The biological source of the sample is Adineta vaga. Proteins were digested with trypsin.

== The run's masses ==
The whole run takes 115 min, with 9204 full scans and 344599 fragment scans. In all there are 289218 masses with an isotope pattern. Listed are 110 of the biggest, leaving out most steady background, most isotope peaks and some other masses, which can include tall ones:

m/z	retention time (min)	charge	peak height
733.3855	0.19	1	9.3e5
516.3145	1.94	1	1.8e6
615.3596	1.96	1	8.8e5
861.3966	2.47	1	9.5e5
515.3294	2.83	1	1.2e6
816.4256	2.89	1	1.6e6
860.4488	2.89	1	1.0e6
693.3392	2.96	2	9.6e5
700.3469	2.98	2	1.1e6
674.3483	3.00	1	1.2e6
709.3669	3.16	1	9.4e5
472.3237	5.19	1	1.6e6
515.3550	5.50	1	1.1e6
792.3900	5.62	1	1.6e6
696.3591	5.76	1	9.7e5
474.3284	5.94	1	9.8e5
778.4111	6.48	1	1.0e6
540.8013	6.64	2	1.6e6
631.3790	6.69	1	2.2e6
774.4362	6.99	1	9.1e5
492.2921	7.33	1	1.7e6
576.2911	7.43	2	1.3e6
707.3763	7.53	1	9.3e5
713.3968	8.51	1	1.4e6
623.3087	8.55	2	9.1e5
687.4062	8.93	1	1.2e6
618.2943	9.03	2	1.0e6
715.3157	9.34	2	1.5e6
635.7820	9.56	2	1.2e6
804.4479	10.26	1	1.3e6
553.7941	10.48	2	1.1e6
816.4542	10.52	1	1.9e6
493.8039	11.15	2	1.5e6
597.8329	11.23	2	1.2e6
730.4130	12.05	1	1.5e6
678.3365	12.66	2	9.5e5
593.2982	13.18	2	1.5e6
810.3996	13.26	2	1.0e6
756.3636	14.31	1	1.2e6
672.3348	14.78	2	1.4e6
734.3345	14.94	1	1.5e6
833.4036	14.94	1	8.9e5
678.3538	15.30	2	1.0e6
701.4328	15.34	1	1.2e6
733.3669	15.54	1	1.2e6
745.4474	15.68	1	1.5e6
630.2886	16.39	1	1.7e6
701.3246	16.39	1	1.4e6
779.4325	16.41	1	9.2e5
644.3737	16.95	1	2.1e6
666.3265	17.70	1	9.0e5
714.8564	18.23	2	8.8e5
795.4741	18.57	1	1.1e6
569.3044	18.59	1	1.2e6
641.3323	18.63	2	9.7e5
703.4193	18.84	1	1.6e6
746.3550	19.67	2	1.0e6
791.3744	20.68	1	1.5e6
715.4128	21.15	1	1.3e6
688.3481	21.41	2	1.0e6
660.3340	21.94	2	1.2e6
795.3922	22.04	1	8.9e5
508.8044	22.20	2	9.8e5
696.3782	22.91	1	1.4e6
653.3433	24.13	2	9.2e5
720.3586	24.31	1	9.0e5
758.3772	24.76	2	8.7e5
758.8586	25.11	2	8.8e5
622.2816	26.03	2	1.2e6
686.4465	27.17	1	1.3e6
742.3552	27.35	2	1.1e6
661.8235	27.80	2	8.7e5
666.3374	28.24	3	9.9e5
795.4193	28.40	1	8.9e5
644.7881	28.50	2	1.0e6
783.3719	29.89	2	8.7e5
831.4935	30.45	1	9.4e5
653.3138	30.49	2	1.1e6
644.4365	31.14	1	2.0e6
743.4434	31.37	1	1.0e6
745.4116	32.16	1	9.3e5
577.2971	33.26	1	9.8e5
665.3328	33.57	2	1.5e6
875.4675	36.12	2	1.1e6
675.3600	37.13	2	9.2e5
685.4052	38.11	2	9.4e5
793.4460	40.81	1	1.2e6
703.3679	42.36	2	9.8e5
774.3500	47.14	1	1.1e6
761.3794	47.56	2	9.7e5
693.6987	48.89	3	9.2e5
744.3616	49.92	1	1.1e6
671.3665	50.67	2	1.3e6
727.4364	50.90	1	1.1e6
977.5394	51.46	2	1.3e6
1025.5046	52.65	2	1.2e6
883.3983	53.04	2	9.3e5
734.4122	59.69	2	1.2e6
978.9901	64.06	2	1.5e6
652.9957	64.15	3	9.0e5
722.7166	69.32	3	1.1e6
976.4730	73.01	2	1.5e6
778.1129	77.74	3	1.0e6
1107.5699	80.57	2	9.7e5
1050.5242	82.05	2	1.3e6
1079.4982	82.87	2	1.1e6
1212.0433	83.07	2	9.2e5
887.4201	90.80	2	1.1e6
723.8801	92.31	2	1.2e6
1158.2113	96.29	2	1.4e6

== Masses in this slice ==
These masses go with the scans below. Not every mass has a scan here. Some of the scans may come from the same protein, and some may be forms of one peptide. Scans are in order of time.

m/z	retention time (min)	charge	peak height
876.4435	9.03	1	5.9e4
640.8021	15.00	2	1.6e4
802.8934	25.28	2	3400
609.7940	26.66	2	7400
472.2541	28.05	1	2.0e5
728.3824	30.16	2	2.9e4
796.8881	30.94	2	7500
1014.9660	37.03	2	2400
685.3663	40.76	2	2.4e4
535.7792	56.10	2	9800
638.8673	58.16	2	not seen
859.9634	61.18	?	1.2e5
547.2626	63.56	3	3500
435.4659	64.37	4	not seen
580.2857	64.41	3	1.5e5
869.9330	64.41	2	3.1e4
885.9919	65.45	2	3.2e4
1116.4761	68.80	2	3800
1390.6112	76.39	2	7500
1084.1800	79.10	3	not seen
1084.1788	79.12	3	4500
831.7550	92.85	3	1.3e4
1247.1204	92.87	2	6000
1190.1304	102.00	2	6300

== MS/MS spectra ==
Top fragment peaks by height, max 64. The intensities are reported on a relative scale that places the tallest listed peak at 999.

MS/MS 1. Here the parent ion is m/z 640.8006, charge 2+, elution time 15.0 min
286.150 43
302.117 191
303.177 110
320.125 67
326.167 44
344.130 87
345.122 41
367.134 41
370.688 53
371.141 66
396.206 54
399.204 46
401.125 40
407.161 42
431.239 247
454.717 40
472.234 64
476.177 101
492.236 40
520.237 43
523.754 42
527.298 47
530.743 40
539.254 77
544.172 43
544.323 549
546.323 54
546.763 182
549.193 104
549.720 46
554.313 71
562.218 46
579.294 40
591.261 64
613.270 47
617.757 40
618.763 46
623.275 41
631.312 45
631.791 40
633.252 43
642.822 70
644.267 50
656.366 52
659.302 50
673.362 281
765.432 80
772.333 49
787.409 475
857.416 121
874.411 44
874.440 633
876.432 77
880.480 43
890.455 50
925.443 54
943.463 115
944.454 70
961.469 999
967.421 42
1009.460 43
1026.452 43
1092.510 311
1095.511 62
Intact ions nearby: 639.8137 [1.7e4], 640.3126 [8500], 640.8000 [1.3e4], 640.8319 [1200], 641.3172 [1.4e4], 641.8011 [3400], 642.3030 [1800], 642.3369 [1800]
Interpreted peaks: 303.177 = y2+ | 431.239 = y3+ | 544.323 = y4+ | 673.362 = y5+ | 787.409 = y6+ | 874.440 = y7+ | 961.469 = y8+ | 1092.510 = y9+ | 546.763 = y9++ | 320.125 = b3+ | 407.161 = b4+ | 286.150 = y2-NH3+ | 527.298 = y4-NH3+ | 857.416 = y7-NH3+ | 943.463 = y8-H2O+ | 944.454 = y8-NH3+ | 472.234 = y8-H2O++ | 302.117 = b3-H2O+ | 476.177 = b5-H2O+ | 631.791 = precursor-H2O++
Proposed peptides:
  TSMSSNELQQR	99%

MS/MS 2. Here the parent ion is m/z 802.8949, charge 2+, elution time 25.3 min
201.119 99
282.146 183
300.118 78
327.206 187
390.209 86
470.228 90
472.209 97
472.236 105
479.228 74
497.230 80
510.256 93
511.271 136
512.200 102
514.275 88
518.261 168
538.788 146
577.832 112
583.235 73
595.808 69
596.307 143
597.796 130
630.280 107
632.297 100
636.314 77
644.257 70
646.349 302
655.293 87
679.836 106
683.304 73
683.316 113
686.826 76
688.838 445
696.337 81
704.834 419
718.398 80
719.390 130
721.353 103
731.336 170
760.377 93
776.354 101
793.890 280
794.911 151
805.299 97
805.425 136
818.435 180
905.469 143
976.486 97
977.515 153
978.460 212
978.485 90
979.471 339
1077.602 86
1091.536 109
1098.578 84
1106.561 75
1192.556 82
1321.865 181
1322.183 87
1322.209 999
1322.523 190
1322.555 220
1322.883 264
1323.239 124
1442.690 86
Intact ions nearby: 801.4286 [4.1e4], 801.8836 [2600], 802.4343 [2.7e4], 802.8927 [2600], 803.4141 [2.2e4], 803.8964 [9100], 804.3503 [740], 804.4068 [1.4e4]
Interpreted peaks: no assignments
Proposed peptides: no peptide assigned

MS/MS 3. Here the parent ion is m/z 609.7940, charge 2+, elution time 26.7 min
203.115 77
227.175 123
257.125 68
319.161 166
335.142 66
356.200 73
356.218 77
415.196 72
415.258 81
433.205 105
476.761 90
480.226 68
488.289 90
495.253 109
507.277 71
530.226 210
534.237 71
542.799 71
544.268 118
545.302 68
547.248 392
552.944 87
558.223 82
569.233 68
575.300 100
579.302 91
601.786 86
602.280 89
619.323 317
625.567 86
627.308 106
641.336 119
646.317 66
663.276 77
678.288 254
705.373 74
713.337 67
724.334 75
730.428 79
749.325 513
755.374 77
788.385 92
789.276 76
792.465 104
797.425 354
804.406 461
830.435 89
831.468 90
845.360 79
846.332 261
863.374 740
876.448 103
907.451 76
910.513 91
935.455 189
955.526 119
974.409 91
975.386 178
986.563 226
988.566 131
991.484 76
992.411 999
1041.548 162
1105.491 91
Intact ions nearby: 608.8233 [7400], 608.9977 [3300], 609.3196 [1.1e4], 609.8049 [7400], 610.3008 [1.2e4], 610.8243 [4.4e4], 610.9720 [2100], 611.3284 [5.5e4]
Interpreted peaks: 319.161 = y3+ | 433.205 = y4+ | 547.248 = y5+ | 678.288 = y6+ | 749.325 = y7+ | 863.374 = y8+ | 992.411 = y9+ | 1105.491 = y10+ | 227.175 = b2+ | 356.218 = b3+ | 415.196 = y4-H2O+ | 530.226 = y5-NH3+ | 845.360 = y8-H2O+ | 975.386 = y9-NH3+
Proposed peptides:
  LLENAMNNS[Formyl]GK	90%

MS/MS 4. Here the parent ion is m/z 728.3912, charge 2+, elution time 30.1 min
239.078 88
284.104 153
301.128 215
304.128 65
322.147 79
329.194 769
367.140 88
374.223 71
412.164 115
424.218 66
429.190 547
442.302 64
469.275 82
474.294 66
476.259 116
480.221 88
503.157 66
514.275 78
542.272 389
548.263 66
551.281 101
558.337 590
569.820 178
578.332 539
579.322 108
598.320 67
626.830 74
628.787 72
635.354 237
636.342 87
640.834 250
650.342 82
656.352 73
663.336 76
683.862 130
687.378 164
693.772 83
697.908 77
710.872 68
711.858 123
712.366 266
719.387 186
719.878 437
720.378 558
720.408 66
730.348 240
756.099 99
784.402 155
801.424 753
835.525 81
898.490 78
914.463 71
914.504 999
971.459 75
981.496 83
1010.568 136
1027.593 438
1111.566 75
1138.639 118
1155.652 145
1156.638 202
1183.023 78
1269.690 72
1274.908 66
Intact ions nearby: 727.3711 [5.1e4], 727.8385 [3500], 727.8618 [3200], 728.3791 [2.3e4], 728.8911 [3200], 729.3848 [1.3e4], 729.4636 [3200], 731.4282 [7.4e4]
Interpreted peaks: 329.194 = y3+ | 558.337 = y5+ | 801.424 = y7+ | 914.504 = y8+ | 1027.593 = y9+ | 1155.652 = y10+ | 578.332 = y10++ | 1269.690 = y11+ | 635.354 = y11++ | 301.128 = b2+ | 429.190 = b3+ | 542.272 = b4+ | 712.366 = y6-H2O+ | 784.402 = y7-NH3+ | 1010.568 = y9-NH3+ | 1138.639 = y10-NH3+ | 569.820 = y10-NH3++ | 626.830 = y11-NH3++ | 284.104 = b2-NH3+ | 412.164 = b3-NH3+ | 981.496 = b8-H2O+ | 514.275 = a4+ | 719.387 = precursor-H2O++ | 719.878 = precursor-NH3++ | 469.275 = internal-NQLL | 720.378 = precursor-NH3++ isotope
Proposed peptides:
  WNQLLAD[Carbamidomethyl]TKPGR	70%
  another sequence or form	30%

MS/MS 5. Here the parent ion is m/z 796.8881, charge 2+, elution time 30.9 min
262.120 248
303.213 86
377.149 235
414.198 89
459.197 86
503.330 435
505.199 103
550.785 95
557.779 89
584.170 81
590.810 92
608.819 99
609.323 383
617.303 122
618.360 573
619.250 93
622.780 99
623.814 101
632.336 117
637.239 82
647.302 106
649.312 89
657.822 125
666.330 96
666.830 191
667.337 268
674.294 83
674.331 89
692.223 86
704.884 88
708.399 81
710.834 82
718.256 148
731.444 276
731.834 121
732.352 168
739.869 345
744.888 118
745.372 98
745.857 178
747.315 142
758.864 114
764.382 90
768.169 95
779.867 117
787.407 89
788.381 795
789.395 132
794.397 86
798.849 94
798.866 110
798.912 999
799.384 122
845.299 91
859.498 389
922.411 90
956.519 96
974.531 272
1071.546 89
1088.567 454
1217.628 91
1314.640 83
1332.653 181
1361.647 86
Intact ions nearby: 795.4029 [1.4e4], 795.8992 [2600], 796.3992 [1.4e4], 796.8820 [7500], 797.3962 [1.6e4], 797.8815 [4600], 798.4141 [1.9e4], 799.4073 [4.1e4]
Interpreted peaks: no assignments
Proposed peptides: none found

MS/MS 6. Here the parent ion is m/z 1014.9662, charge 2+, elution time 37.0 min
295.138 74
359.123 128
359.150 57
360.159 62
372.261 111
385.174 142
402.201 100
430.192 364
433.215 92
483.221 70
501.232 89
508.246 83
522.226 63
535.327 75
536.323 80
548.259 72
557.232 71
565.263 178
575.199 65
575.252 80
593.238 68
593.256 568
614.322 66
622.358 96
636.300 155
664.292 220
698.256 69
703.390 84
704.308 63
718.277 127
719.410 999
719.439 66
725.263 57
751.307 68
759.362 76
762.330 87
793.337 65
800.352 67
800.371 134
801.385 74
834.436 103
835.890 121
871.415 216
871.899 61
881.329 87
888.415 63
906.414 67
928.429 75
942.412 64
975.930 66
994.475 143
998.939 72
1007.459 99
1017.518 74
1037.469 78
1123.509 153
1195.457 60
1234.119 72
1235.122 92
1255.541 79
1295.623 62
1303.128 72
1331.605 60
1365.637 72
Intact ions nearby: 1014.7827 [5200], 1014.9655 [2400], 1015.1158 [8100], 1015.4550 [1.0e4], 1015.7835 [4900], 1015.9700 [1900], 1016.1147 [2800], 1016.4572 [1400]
Interpreted peaks: 372.261 = y3+ | 535.327 = y4+ | 622.358 = y5+ | 719.410 = y6+ | 834.436 = y7+ | 994.475 = y8+ | 1123.509 = y9+ | 1365.637 = y11+ | 800.371 = y13++ | 835.890 = y14++ | 871.415 = y15++ | 359.150 = b4+ | 430.192 = b5+ | 593.256 = b6+ | 664.292 = b7+ | 906.414 = b9+ | 575.252 = b6-H2O+ | 759.362 = b8-H2O+ | 888.415 = b9-H2O+ | 402.201 = a5+ | 565.263 = a6+ | 636.300 = a7+
Proposed peptides:
  ASEAAYALEEC[Carbamidomethyl]DPSYKPK	99%

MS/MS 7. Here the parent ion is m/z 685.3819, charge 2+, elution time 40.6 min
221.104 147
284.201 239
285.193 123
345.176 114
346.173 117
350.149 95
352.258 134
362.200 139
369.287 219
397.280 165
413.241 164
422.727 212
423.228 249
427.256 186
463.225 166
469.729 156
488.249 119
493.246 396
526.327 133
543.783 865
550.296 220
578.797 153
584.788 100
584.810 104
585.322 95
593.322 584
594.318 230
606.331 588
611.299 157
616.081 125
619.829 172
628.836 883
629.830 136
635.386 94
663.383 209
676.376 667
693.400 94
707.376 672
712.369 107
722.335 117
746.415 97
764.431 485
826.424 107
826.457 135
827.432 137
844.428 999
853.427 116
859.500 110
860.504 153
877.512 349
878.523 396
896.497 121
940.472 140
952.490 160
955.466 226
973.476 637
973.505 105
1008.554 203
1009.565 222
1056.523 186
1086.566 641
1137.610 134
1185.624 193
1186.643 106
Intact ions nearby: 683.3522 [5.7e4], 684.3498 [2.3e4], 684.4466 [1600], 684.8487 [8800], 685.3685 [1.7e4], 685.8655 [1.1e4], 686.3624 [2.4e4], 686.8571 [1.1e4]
Interpreted peaks: 362.200 = y3+ | 493.246 = y4+ | 606.331 = y5+ | 707.376 = y6+ | 844.428 = y7+ | 422.727 = y7++ | 973.476 = y8+ | 1086.566 = y9+ | 543.783 = y9++ | 1185.624 = y10+ | 593.322 = y10++ | 628.836 = y11++ | 284.201 = b3+ | 397.280 = b4+ | 526.327 = b5+ | 663.383 = b6+ | 764.431 = b7+ | 877.512 = b8+ | 1008.554 = b9+ | 345.176 = y3-NH3+ | 826.424 = y7-H2O+ | 955.466 = y8-H2O+ | 584.810 = y10-NH3++ | 619.829 = y11-H2O++ | 746.415 = b7-H2O+ | 859.500 = b8-H2O+ | 369.287 = a4+ | 635.386 = a6+ | 676.376 = precursor-H2O++ | 413.241 = internal-AVLE | 1009.565 = b9+ isotope
Proposed peptides:
  IAVLEHTLMQSK	99%

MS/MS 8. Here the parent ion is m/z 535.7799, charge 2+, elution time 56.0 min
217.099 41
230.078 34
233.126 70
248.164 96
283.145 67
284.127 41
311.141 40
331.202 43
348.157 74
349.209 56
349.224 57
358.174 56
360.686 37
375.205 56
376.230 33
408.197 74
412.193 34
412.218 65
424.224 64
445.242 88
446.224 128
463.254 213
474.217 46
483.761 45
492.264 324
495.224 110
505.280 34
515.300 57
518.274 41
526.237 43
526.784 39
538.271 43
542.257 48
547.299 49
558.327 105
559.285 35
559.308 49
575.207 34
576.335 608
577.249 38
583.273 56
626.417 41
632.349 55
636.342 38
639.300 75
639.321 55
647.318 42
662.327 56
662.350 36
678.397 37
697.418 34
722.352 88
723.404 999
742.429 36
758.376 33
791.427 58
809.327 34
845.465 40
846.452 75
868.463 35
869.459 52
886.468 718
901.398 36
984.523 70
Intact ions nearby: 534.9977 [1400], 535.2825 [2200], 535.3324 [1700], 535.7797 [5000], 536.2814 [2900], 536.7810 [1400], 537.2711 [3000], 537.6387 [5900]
Interpreted peaks: 248.164 = y2+ | 463.254 = y4+ | 576.335 = y5+ | 358.174 = b3+ | 495.224 = b4+ | 445.242 = y4-H2O+ | 446.224 = y4-NH3+ | 558.327 = y5-H2O+ | 559.308 = y5-NH3+ | 526.784 = precursor-H2O++
Proposed peptides:
  DKNHLTNTK	30%
  another sequence or form	70%

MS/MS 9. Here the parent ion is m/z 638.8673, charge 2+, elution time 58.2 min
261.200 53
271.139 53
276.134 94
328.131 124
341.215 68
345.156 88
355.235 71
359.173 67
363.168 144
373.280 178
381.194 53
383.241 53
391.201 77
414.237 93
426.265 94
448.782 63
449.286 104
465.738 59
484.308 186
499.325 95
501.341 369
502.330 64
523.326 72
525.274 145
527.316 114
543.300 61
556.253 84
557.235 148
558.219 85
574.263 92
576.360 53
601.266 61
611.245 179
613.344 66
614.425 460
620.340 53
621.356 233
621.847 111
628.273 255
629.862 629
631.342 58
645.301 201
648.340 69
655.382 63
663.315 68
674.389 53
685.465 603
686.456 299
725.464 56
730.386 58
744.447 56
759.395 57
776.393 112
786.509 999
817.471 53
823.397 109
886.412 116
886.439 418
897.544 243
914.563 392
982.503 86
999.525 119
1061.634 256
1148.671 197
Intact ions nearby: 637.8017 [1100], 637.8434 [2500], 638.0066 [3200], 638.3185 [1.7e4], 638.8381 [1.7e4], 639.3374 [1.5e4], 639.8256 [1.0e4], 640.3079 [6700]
Interpreted peaks: 373.280 = y3+ | 501.341 = y4+ | 614.425 = y5+ | 685.465 = y6+ | 786.509 = y7+ | 914.563 = y8+ | 1061.634 = y9+ | 1148.671 = y10+ | 363.168 = b3+ | 663.315 = b6+ | 776.393 = b7+ | 484.308 = y4-NH3+ | 897.544 = y8-NH3+ | 448.782 = y8-H2O++ | 345.156 = b3-H2O+ | 574.263 = b5-H2O+ | 645.301 = b6-H2O+ | 886.439 = b8-H2O+ | 999.525 = b9-H2O+ | 629.862 = precursor-H2O++ | 276.134 = internal-FQ | 355.235 = internal-IQL | 414.237 = internal-QTAI
Proposed peptides:
  QSFQTAIQLIK	50%
  QSFQTALQLIK	50%

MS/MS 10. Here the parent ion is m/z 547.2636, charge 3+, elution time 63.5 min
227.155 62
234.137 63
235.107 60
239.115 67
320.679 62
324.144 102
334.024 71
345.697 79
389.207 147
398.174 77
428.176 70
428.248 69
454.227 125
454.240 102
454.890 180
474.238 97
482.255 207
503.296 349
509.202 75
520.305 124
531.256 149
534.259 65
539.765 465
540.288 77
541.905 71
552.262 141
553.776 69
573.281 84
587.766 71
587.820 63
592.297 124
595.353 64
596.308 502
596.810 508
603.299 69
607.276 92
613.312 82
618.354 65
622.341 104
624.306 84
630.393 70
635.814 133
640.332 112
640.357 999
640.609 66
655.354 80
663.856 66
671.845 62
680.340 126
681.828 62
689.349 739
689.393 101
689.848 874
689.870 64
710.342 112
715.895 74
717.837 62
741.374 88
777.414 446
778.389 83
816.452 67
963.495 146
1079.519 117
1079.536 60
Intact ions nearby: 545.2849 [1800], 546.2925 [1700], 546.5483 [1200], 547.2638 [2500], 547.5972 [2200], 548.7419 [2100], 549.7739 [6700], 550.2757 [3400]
Interpreted peaks: 503.296 = y4+ | 640.357 = y5+ | 320.679 = y5++ | 777.414 = y6+ | 389.207 = y6++ | 963.495 = y7+ | 482.255 = y7++ | 539.765 = y8++ | 596.308 = y9++ | 689.349 = y10++ | 622.341 = y5-H2O+ | 531.256 = y8-NH3++ | 680.340 = y10-H2O++ | 235.107 = a2+ | 239.115 = internal-HT | 552.262 = internal-LDWH | 596.810 = y9++ isotope | 689.848 = y10++ isotope
Proposed peptides:
  DFWLDWHHTNLR	99%

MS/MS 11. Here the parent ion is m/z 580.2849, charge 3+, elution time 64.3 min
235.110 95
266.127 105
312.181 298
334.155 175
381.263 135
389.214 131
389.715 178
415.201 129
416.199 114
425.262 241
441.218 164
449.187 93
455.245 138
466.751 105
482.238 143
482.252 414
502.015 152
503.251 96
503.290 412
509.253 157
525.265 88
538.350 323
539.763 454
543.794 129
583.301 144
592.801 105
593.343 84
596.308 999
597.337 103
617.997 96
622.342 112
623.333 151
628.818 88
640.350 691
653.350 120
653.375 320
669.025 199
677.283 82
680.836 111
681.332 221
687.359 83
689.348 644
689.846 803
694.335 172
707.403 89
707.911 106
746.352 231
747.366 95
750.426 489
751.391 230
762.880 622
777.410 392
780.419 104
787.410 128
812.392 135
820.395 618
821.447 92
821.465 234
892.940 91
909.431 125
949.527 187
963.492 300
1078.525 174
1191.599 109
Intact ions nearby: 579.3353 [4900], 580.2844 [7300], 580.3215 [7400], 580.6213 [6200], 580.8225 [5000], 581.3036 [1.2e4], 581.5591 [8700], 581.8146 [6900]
Relative to scan 10, the neutral mass is about 99.06 Da heavier. The peaks in common include that scan's y5+, y6+, y6++, y7+, y7++, y8++, y9++ and y10++.
Interpreted peaks: 503.290 = y4+ | 640.350 = y5+ | 777.410 = y6+ | 389.214 = y6++ | 963.492 = y7+ | 482.252 = y7++ | 1078.525 = y8+ | 539.763 = y8++ | 1191.599 = y9+ | 596.308 = y9++ | 689.348 = y10++ | 762.880 = y11++ | 820.395 = y12++ | 622.342 = y5-H2O+ | 623.333 = y5-NH3+ | 680.836 = y10-NH3++ | 334.155 = internal-FW | 415.201 = internal-WLD | 689.846 = y10++ isotope
Proposed peptides:
  VDFWLDWHHTNLR	99%

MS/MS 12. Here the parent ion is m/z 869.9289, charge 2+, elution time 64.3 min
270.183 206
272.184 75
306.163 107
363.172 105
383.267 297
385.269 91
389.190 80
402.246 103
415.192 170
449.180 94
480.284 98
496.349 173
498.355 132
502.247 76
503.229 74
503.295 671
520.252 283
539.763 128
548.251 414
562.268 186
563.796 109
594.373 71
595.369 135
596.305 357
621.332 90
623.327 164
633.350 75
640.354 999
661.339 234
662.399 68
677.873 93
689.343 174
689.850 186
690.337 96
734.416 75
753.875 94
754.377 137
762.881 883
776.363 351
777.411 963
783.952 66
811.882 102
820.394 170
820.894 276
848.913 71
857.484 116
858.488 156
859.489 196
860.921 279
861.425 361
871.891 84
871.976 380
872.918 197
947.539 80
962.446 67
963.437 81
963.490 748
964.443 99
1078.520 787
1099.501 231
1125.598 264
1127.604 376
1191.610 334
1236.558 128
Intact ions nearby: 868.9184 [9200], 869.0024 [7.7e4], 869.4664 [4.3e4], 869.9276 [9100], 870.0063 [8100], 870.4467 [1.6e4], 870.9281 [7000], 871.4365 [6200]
The same neutral mass as scan 11, in a different charge state and at about the same time. Recurring here: scan 11's y7+, y8+, y8++, y9+, y9++, y10++, y11++ and y12++.
Interpreted peaks: 402.246 = y3+ | 503.295 = y4+ | 640.354 = y5+ | 777.411 = y6+ | 963.490 = y7+ | 1078.520 = y8+ | 539.763 = y8++ | 1191.610 = y9+ | 596.305 = y9++ | 689.343 = y10++ | 762.881 = y11++ | 820.394 = y12++ | 548.251 = b4+ | 661.339 = b5+ | 776.363 = b6+ | 962.446 = b7+ | 1099.501 = b8+ | 1236.558 = b9+ | 623.327 = y5-NH3+ | 753.875 = y11-H2O++ | 811.882 = y12-NH3++ | 520.252 = a4+ | 860.921 = precursor-H2O++ | 449.180 = internal-DFW | 562.268 = internal-DFWL | 689.850 = y10++ isotope | 754.377 = y11-H2O++ isotope | 820.894 = y12++ isotope | 861.425 = precursor-H2O++ isotope
Proposed peptides:
  VDFWLDWHHTNLR	99%

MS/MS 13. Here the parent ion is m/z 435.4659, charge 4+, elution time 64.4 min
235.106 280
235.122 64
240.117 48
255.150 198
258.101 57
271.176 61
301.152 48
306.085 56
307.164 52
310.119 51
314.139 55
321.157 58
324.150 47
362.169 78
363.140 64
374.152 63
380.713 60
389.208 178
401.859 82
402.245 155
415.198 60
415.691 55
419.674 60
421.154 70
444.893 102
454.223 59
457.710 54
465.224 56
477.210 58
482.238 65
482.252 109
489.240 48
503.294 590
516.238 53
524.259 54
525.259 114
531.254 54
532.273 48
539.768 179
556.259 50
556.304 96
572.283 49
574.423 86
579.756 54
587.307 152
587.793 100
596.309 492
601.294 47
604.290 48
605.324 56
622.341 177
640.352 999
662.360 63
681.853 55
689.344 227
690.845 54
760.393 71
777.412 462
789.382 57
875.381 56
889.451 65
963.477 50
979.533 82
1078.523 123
Same neutral mass as scan 11, in a different charge state and at about the same time. The peaks in common include that scan's y6+, y6++, y7+, y7++, y8+, y8++, y9++ and y10++.
Interpreted peaks: 402.245 = y3+ | 503.294 = y4+ | 640.352 = y5+ | 777.412 = y6+ | 389.208 = y6++ | 963.477 = y7+ | 482.252 = y7++ | 1078.523 = y8+ | 539.768 = y8++ | 596.309 = y9++ | 689.344 = y10++ | 362.169 = b3+ | 271.176 = y2-NH3+ | 622.341 = y5-H2O+ | 760.393 = y6-NH3+ | 531.254 = y8-NH3++ | 587.307 = y9-H2O++ | 587.793 = y9-NH3++ | 415.198 = internal-WLD
Proposed peptides:
  VDFWLDWHHTNLR	99%

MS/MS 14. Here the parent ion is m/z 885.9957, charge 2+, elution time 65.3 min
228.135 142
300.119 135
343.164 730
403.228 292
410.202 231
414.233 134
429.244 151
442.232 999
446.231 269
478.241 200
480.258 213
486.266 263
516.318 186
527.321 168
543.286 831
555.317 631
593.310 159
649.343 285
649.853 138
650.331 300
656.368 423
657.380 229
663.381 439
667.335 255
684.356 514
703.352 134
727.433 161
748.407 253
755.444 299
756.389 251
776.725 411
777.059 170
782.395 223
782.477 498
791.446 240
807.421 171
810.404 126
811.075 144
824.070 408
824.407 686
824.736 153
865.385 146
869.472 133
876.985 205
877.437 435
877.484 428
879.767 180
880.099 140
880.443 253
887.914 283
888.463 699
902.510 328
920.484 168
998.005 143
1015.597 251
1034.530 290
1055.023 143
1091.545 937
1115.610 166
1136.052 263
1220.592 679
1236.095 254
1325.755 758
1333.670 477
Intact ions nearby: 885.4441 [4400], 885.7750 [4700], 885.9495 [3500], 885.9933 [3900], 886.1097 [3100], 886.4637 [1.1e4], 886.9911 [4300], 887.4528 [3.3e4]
Interpreted peaks: 429.244 = y5+ | 486.266 = y6+ | 656.368 = y8+ | 755.444 = y9+ | 902.510 = y10+ | 1015.597 = y11+ | 1325.755 = y14+ | 663.381 = y14++ | 727.433 = y15++ | 446.231 = b4+ | 543.286 = b5+ | 756.389 = b7+ | 869.472 = b8+ | 1115.610 = b10+ | 300.119 = b3-H2O+ | 876.985 = precursor-H2O++ | 877.484 = precursor-NH3++ | 228.135 = internal-LGG | 414.233 = internal-STKP
Proposed peptides:
  [Acetyl]-SSTKPNVIFVLGGPGAGK	99%

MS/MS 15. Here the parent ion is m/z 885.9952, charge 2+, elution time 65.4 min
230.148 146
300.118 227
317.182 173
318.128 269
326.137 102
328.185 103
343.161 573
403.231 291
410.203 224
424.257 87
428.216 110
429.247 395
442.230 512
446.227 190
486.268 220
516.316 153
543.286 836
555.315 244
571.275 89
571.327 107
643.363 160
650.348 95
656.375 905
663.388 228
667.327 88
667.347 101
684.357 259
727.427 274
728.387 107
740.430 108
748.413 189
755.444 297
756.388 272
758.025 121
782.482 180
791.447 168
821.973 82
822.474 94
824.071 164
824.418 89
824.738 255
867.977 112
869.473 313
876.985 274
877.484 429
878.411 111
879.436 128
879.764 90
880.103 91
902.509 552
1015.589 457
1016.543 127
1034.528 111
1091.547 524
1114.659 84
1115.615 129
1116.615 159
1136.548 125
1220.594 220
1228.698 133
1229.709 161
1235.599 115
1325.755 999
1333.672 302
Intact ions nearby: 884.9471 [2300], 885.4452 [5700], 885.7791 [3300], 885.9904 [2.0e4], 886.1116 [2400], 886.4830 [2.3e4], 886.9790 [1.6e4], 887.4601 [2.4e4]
The same precursor as scan 14 and at about the same time. Recurring here: scan 14's y6+, y8+, y9+, y10+, y11+, y14+, y14++ and y15++.
Interpreted peaks: 429.247 = y5+ | 486.268 = y6+ | 656.375 = y8+ | 755.444 = y9+ | 902.509 = y10+ | 1015.589 = y11+ | 1114.659 = y12+ | 1325.755 = y14+ | 663.388 = y14++ | 727.427 = y15++ | 318.128 = b3+ | 446.227 = b4+ | 543.286 = b5+ | 756.388 = b7+ | 869.473 = b8+ | 1016.543 = b9+ | 1115.615 = b10+ | 1228.698 = b11+ | 643.363 = b12++ | 300.118 = b3-H2O+ | 428.216 = b4-H2O+ | 876.985 = precursor-H2O++ | 877.484 = precursor-NH3++ | 230.148 = internal-TK | 317.182 = internal-STK | 424.257 = internal-PNVI | 571.327 = internal-PNVIF | 1116.615 = b10+ isotope | 1229.709 = b11+ isotope
Proposed peptides:
  [Acetyl]-SSTKPNVIFVLGGPGAGK	99%

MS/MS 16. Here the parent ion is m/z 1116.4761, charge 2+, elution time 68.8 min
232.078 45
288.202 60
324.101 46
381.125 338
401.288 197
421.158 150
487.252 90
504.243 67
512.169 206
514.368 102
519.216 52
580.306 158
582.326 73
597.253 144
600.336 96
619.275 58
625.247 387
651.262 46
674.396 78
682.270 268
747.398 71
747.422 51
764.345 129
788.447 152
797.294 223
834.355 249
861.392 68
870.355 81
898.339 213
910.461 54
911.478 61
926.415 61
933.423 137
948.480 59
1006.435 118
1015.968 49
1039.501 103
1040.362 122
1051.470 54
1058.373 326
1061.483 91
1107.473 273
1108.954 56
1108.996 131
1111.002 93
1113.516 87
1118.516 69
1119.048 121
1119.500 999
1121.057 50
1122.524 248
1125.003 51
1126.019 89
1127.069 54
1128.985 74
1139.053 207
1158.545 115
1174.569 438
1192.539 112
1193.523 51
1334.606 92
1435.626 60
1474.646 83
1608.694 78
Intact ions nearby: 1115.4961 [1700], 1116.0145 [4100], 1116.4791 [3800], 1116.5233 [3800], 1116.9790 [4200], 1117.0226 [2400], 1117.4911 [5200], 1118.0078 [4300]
Interpreted peaks: 288.202 = y2+ | 401.288 = y3+ | 514.368 = y4+ | 674.396 = y5+ | 788.447 = y6+ | 948.480 = y7+ | 1174.569 = y9+ | 1334.606 = y10+ | 1435.626 = y11+ | 926.415 = y15++ | 1006.435 = y16++ | 381.125 = b3+ | 512.169 = b4+ | 625.247 = b5+ | 682.270 = b6+ | 797.294 = b7+ | 898.339 = b8+ | 1058.373 = b9+ | 1040.362 = b9-H2O+ | 597.253 = a5+ | 1107.473 = precursor-H2O++ | 324.101 = internal-YC[Carbamidomethyl]
Proposed peptides:
  GYC[Carbamidomethyl]MLGDTC[Carbamidomethyl]PEC[Carbamidomethyl]NC[Carbamidomethyl]ILLR	99%
Likely also present: LSQSALFYEMQVTKDDEAR [z=2] - 487.252 = b5+ | 600.336 = b6+ | 747.398 = b7+ | 910.461 = b8+

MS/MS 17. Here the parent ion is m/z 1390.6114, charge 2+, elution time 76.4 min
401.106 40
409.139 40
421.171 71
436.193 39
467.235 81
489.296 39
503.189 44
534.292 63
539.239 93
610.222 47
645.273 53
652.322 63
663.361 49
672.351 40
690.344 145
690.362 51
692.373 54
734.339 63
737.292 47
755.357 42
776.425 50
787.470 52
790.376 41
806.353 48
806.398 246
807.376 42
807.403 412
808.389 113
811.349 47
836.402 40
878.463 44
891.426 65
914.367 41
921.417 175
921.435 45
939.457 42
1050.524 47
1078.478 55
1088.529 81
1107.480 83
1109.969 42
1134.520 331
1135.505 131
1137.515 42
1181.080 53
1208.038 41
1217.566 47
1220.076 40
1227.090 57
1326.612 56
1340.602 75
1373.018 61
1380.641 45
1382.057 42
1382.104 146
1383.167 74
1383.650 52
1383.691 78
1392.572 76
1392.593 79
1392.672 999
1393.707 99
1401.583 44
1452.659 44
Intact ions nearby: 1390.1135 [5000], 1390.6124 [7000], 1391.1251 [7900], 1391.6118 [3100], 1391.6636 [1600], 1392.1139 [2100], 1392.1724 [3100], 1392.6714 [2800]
Interpreted peaks: no assignments
Proposed peptides: unknown

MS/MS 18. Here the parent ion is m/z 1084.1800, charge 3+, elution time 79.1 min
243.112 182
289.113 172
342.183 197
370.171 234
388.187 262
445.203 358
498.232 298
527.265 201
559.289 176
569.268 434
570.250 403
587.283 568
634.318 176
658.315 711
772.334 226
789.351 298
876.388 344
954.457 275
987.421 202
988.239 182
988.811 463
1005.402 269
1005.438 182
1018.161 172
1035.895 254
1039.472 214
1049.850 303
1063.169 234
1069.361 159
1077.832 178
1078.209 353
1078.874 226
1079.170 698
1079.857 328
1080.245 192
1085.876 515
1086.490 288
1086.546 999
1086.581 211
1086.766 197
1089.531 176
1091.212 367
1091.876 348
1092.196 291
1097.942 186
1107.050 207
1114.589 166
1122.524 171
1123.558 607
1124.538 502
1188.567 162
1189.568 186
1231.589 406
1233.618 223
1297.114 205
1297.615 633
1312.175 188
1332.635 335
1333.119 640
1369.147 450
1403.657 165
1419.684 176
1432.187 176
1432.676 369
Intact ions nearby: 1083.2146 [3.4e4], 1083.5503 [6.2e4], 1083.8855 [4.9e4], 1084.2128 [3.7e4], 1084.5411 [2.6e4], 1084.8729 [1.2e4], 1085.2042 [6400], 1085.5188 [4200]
Interpreted peaks: 634.318 = y5+ | 1123.558 = y19++ | 1231.589 = y21++ | 1297.114 = y22++ | 1332.635 = y23++ | 1403.657 = y25++ | 1432.187 = y26++ | 289.113 = b3+ | 388.187 = b4+ | 445.203 = b5+ | 587.283 = b7+ | 658.315 = b8+ | 789.351 = b9+ | 876.388 = b10+ | 1005.438 = b11+ | 1107.050 = b21++ | 370.171 = b4-H2O+ | 498.232 = b6-H2O+ | 569.268 = b7-H2O+ | 570.250 = b7-NH3+ | 772.334 = b9-NH3+ | 987.421 = b11-H2O+
Proposed peptides:
  SNSVGAAAMSEPEIRPELIMESTTDATEWK	90%

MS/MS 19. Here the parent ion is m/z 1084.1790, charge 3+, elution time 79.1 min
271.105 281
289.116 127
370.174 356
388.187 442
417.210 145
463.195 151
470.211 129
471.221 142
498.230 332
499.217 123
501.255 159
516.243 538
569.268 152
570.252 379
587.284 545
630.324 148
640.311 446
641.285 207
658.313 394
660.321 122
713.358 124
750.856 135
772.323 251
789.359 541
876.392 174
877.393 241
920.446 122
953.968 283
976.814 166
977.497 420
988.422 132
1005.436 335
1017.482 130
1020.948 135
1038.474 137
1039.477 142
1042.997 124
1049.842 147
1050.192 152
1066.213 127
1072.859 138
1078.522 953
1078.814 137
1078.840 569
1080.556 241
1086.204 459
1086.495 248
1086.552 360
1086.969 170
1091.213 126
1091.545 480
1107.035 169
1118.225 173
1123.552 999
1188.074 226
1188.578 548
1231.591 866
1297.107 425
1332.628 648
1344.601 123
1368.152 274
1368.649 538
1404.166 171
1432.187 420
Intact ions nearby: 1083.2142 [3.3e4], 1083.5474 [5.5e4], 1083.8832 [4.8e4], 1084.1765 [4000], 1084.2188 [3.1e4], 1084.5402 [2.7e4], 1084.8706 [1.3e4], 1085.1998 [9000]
The same precursor as scan 18 and at about the same time. Shared peaks include that scan's b10+, b11+, b21++, y19++, y21++, y22++, y23++ and y26++.
Interpreted peaks: 1038.474 = y9+ | 953.968 = y16++ | 1123.552 = y19++ | 1188.074 = y20++ | 1231.591 = y21++ | 1297.107 = y22++ | 1332.628 = y23++ | 1368.152 = y24++ | 1432.187 = y26++ | 289.116 = b3+ | 388.187 = b4+ | 516.243 = b6+ | 587.284 = b7+ | 658.313 = b8+ | 789.359 = b9+ | 876.392 = b10+ | 1005.436 = b11+ | 1344.601 = b14+ | 750.856 = b15++ | 920.446 = b18++ | 1107.035 = b21++ | 271.105 = b3-H2O+ | 370.174 = b4-H2O+ | 498.230 = b6-H2O+ | 499.217 = b6-NH3+ | 569.268 = b7-H2O+ | 570.252 = b7-NH3+ | 640.311 = b8-H2O+ | 641.285 = b8-NH3+ | 772.323 = b9-NH3+ | 988.422 = b11-NH3+ | 630.324 = a8+ | 1078.522 = precursor-NH3+++ | 713.358 = internal-PELIME | 1039.477 = y9+ isotope | 1188.578 = y20++ isotope | 1368.649 = y24++ isotope
Proposed peptides:
  SNSVGAAAMSEPEIRPELIMESTTDATEWK	90%

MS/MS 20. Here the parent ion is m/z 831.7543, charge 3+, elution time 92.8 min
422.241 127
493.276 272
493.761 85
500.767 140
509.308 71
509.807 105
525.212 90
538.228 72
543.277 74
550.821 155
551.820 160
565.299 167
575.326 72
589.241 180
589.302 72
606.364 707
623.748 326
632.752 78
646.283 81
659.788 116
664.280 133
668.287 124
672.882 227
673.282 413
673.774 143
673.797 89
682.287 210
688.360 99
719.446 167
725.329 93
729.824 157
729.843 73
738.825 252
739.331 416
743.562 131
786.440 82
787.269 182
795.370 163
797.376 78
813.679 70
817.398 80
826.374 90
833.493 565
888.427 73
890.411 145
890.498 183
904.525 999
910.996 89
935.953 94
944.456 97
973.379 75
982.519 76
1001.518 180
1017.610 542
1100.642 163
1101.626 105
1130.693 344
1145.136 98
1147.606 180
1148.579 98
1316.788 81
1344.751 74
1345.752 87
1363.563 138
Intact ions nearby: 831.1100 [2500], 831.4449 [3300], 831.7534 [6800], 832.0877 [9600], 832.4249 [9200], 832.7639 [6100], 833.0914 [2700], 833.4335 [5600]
Interpreted peaks: 422.241 = y3+ | 493.276 = y4+ | 606.364 = y5+ | 719.446 = y6+ | 833.493 = y7+ | 904.525 = y8+ | 1017.610 = y9+ | 509.308 = y9++ | 1130.693 = y10+ | 1316.788 = y12+ | 525.212 = b9++ | 589.241 = b10++ | 632.752 = b11++ | 1363.563 = b12+ | 682.287 = b12++ | 738.825 = b13++ | 795.370 = b14++ | 944.456 = b17++ | 623.748 = b11-H2O++ | 673.282 = b12-H2O++ | 673.774 = b12-NH3++ | 729.824 = b13-H2O++ | 739.331 = b13++ isotope
Proposed peptides:
  FDKPSEDDDQSVLLANIIAQFK	99%

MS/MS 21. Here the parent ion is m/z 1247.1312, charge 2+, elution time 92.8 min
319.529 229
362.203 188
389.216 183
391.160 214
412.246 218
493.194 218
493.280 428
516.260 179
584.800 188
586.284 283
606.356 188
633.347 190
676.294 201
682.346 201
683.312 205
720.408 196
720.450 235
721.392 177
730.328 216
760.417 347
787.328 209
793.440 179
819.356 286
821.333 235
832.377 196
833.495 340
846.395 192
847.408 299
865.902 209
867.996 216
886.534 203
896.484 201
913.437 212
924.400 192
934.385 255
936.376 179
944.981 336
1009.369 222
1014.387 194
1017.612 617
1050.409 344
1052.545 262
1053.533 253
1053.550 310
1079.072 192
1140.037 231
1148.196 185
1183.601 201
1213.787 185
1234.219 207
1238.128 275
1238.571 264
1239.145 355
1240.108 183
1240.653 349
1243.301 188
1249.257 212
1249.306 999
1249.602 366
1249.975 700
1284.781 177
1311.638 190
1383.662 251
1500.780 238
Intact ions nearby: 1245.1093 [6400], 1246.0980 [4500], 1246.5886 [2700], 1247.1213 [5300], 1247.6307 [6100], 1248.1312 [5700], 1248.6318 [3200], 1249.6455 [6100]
Same neutral mass as scan 20, at another charge and at about the same time. The peaks in common include that scan's y4+, y7+ and y9+.
Interpreted peaks: 493.280 = y4+ | 833.495 = y7+ | 1017.612 = y9+ | 819.356 = b7+ | 934.385 = b8+ | 730.328 = b13-NH3++ | 1238.128 = precursor-H2O++
Proposed peptides:
  FDKPSEDDDQSVLLANIIAQFK	90%

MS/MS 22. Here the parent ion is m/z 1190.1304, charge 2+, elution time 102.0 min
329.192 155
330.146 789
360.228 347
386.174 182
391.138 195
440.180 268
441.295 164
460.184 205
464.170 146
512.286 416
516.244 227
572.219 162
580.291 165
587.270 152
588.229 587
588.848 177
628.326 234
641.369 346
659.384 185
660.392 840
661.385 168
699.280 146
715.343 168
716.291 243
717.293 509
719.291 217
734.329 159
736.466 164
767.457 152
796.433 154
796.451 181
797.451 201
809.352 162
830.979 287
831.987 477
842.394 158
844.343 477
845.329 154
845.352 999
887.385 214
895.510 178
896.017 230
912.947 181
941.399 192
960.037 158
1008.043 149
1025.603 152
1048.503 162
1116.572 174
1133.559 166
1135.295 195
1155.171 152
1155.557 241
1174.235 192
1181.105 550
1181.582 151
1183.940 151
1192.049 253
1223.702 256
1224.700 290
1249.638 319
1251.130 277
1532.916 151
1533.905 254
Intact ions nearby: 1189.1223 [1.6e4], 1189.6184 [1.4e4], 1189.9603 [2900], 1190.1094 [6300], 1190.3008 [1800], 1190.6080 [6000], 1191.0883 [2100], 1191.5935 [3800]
Interpreted peaks: no assignments
Proposed peptides: no peptide assigned

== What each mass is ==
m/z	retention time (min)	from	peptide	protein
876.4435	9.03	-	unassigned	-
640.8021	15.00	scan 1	TSMSSNELQQR	Cyclin-H (A0A813P4A4)
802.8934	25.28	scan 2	unassigned	-
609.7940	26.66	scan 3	LLENAMNNS[Formyl]GK	UMP-CMP kinase (A0A815I6S4)
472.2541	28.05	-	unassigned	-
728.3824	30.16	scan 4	WNQLLAD[Carbamidomethyl]TKPGR (uncertain)	Cyclin-H (A0A813P4A4), if the peptide is right
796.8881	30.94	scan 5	unassigned	-
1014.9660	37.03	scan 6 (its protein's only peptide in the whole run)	ASEAAYALEEC[Carbamidomethyl]DPSYKPK	tRNA wybutosine-synthesizing protein 4 (A0A815BJA2) (rests on one peptide)
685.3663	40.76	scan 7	IAVLEHTLMQSK	Intraflagellar transport protein 57-like protein (A0A816AAE2)
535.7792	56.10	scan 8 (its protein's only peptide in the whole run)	DKNHLTNTK (only a guess)	Uncharacterized protein (A0A819RT01), if the peptide is right (rests on one peptide)
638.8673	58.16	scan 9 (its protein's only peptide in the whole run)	QSFQTAIQLIK (I or L uncertain)	Uncharacterized protein (A0A814NTK4) (rests on one peptide)
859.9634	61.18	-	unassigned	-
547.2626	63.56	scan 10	DFWLDWHHTNLR	Uncharacterized protein (A0A814U9A0)
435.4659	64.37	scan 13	VDFWLDWHHTNLR	Uncharacterized protein (A0A814U9A0)
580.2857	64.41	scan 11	VDFWLDWHHTNLR	Uncharacterized protein (A0A814U9A0)
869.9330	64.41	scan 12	VDFWLDWHHTNLR	Uncharacterized protein (A0A814U9A0)
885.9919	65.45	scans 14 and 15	[Acetyl]-SSTKPNVIFVLGGPGAGK	UMP-CMP kinase (A0A815I6S4)
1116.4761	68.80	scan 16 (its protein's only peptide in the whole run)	GYC[Carbamidomethyl]MLGDTC[Carbamidomethyl]PEC[Carbamidomethyl]NC[Carbamidomethyl]ILLR	Sjoegren syndrome/scleroderma autoantigen 1 (A0A814P6K6) (rests on one peptide)
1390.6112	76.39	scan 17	unassigned	-
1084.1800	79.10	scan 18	SNSVGAAAMSEPEIRPELIMESTTDATEWK	Intraflagellar transport protein 57-like protein (A0A816AAE2)
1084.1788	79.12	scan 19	SNSVGAAAMSEPEIRPELIMESTTDATEWK	Intraflagellar transport protein 57-like protein (A0A816AAE2)
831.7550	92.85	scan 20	FDKPSEDDDQSVLLANIIAQFK	Intraflagellar transport protein 57-like protein (A0A816AAE2)
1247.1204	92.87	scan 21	FDKPSEDDDQSVLLANIIAQFK	Intraflagellar transport protein 57-like protein (A0A816AAE2)
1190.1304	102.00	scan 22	unassigned	-

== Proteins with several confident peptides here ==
- Scans 3, 14 and 15: 2 peptides of UMP-CMP kinase (EDS130_LOCUS25915, A0A815I6S4, Adineta ricciae). These scans cover residues 2-19 and 74-84 of its 913 residues.
- Scans 7, 18, 19, 20 and 21: 3 peptides of Intraflagellar transport protein 57-like protein (XAT740_LOCUS46831, A0A816AAE2, Adineta ricciae). These scans cover residues 87-108, 210-239 and 393-404 of its 426 residues.
- Scans 10, 11, 12 and 13: 2 peptides of Uncharacterized protein (EDS130_LOCUS35186, A0A814U9A0, Adineta ricciae). These scans cover residues 96-108 of its 222 residues.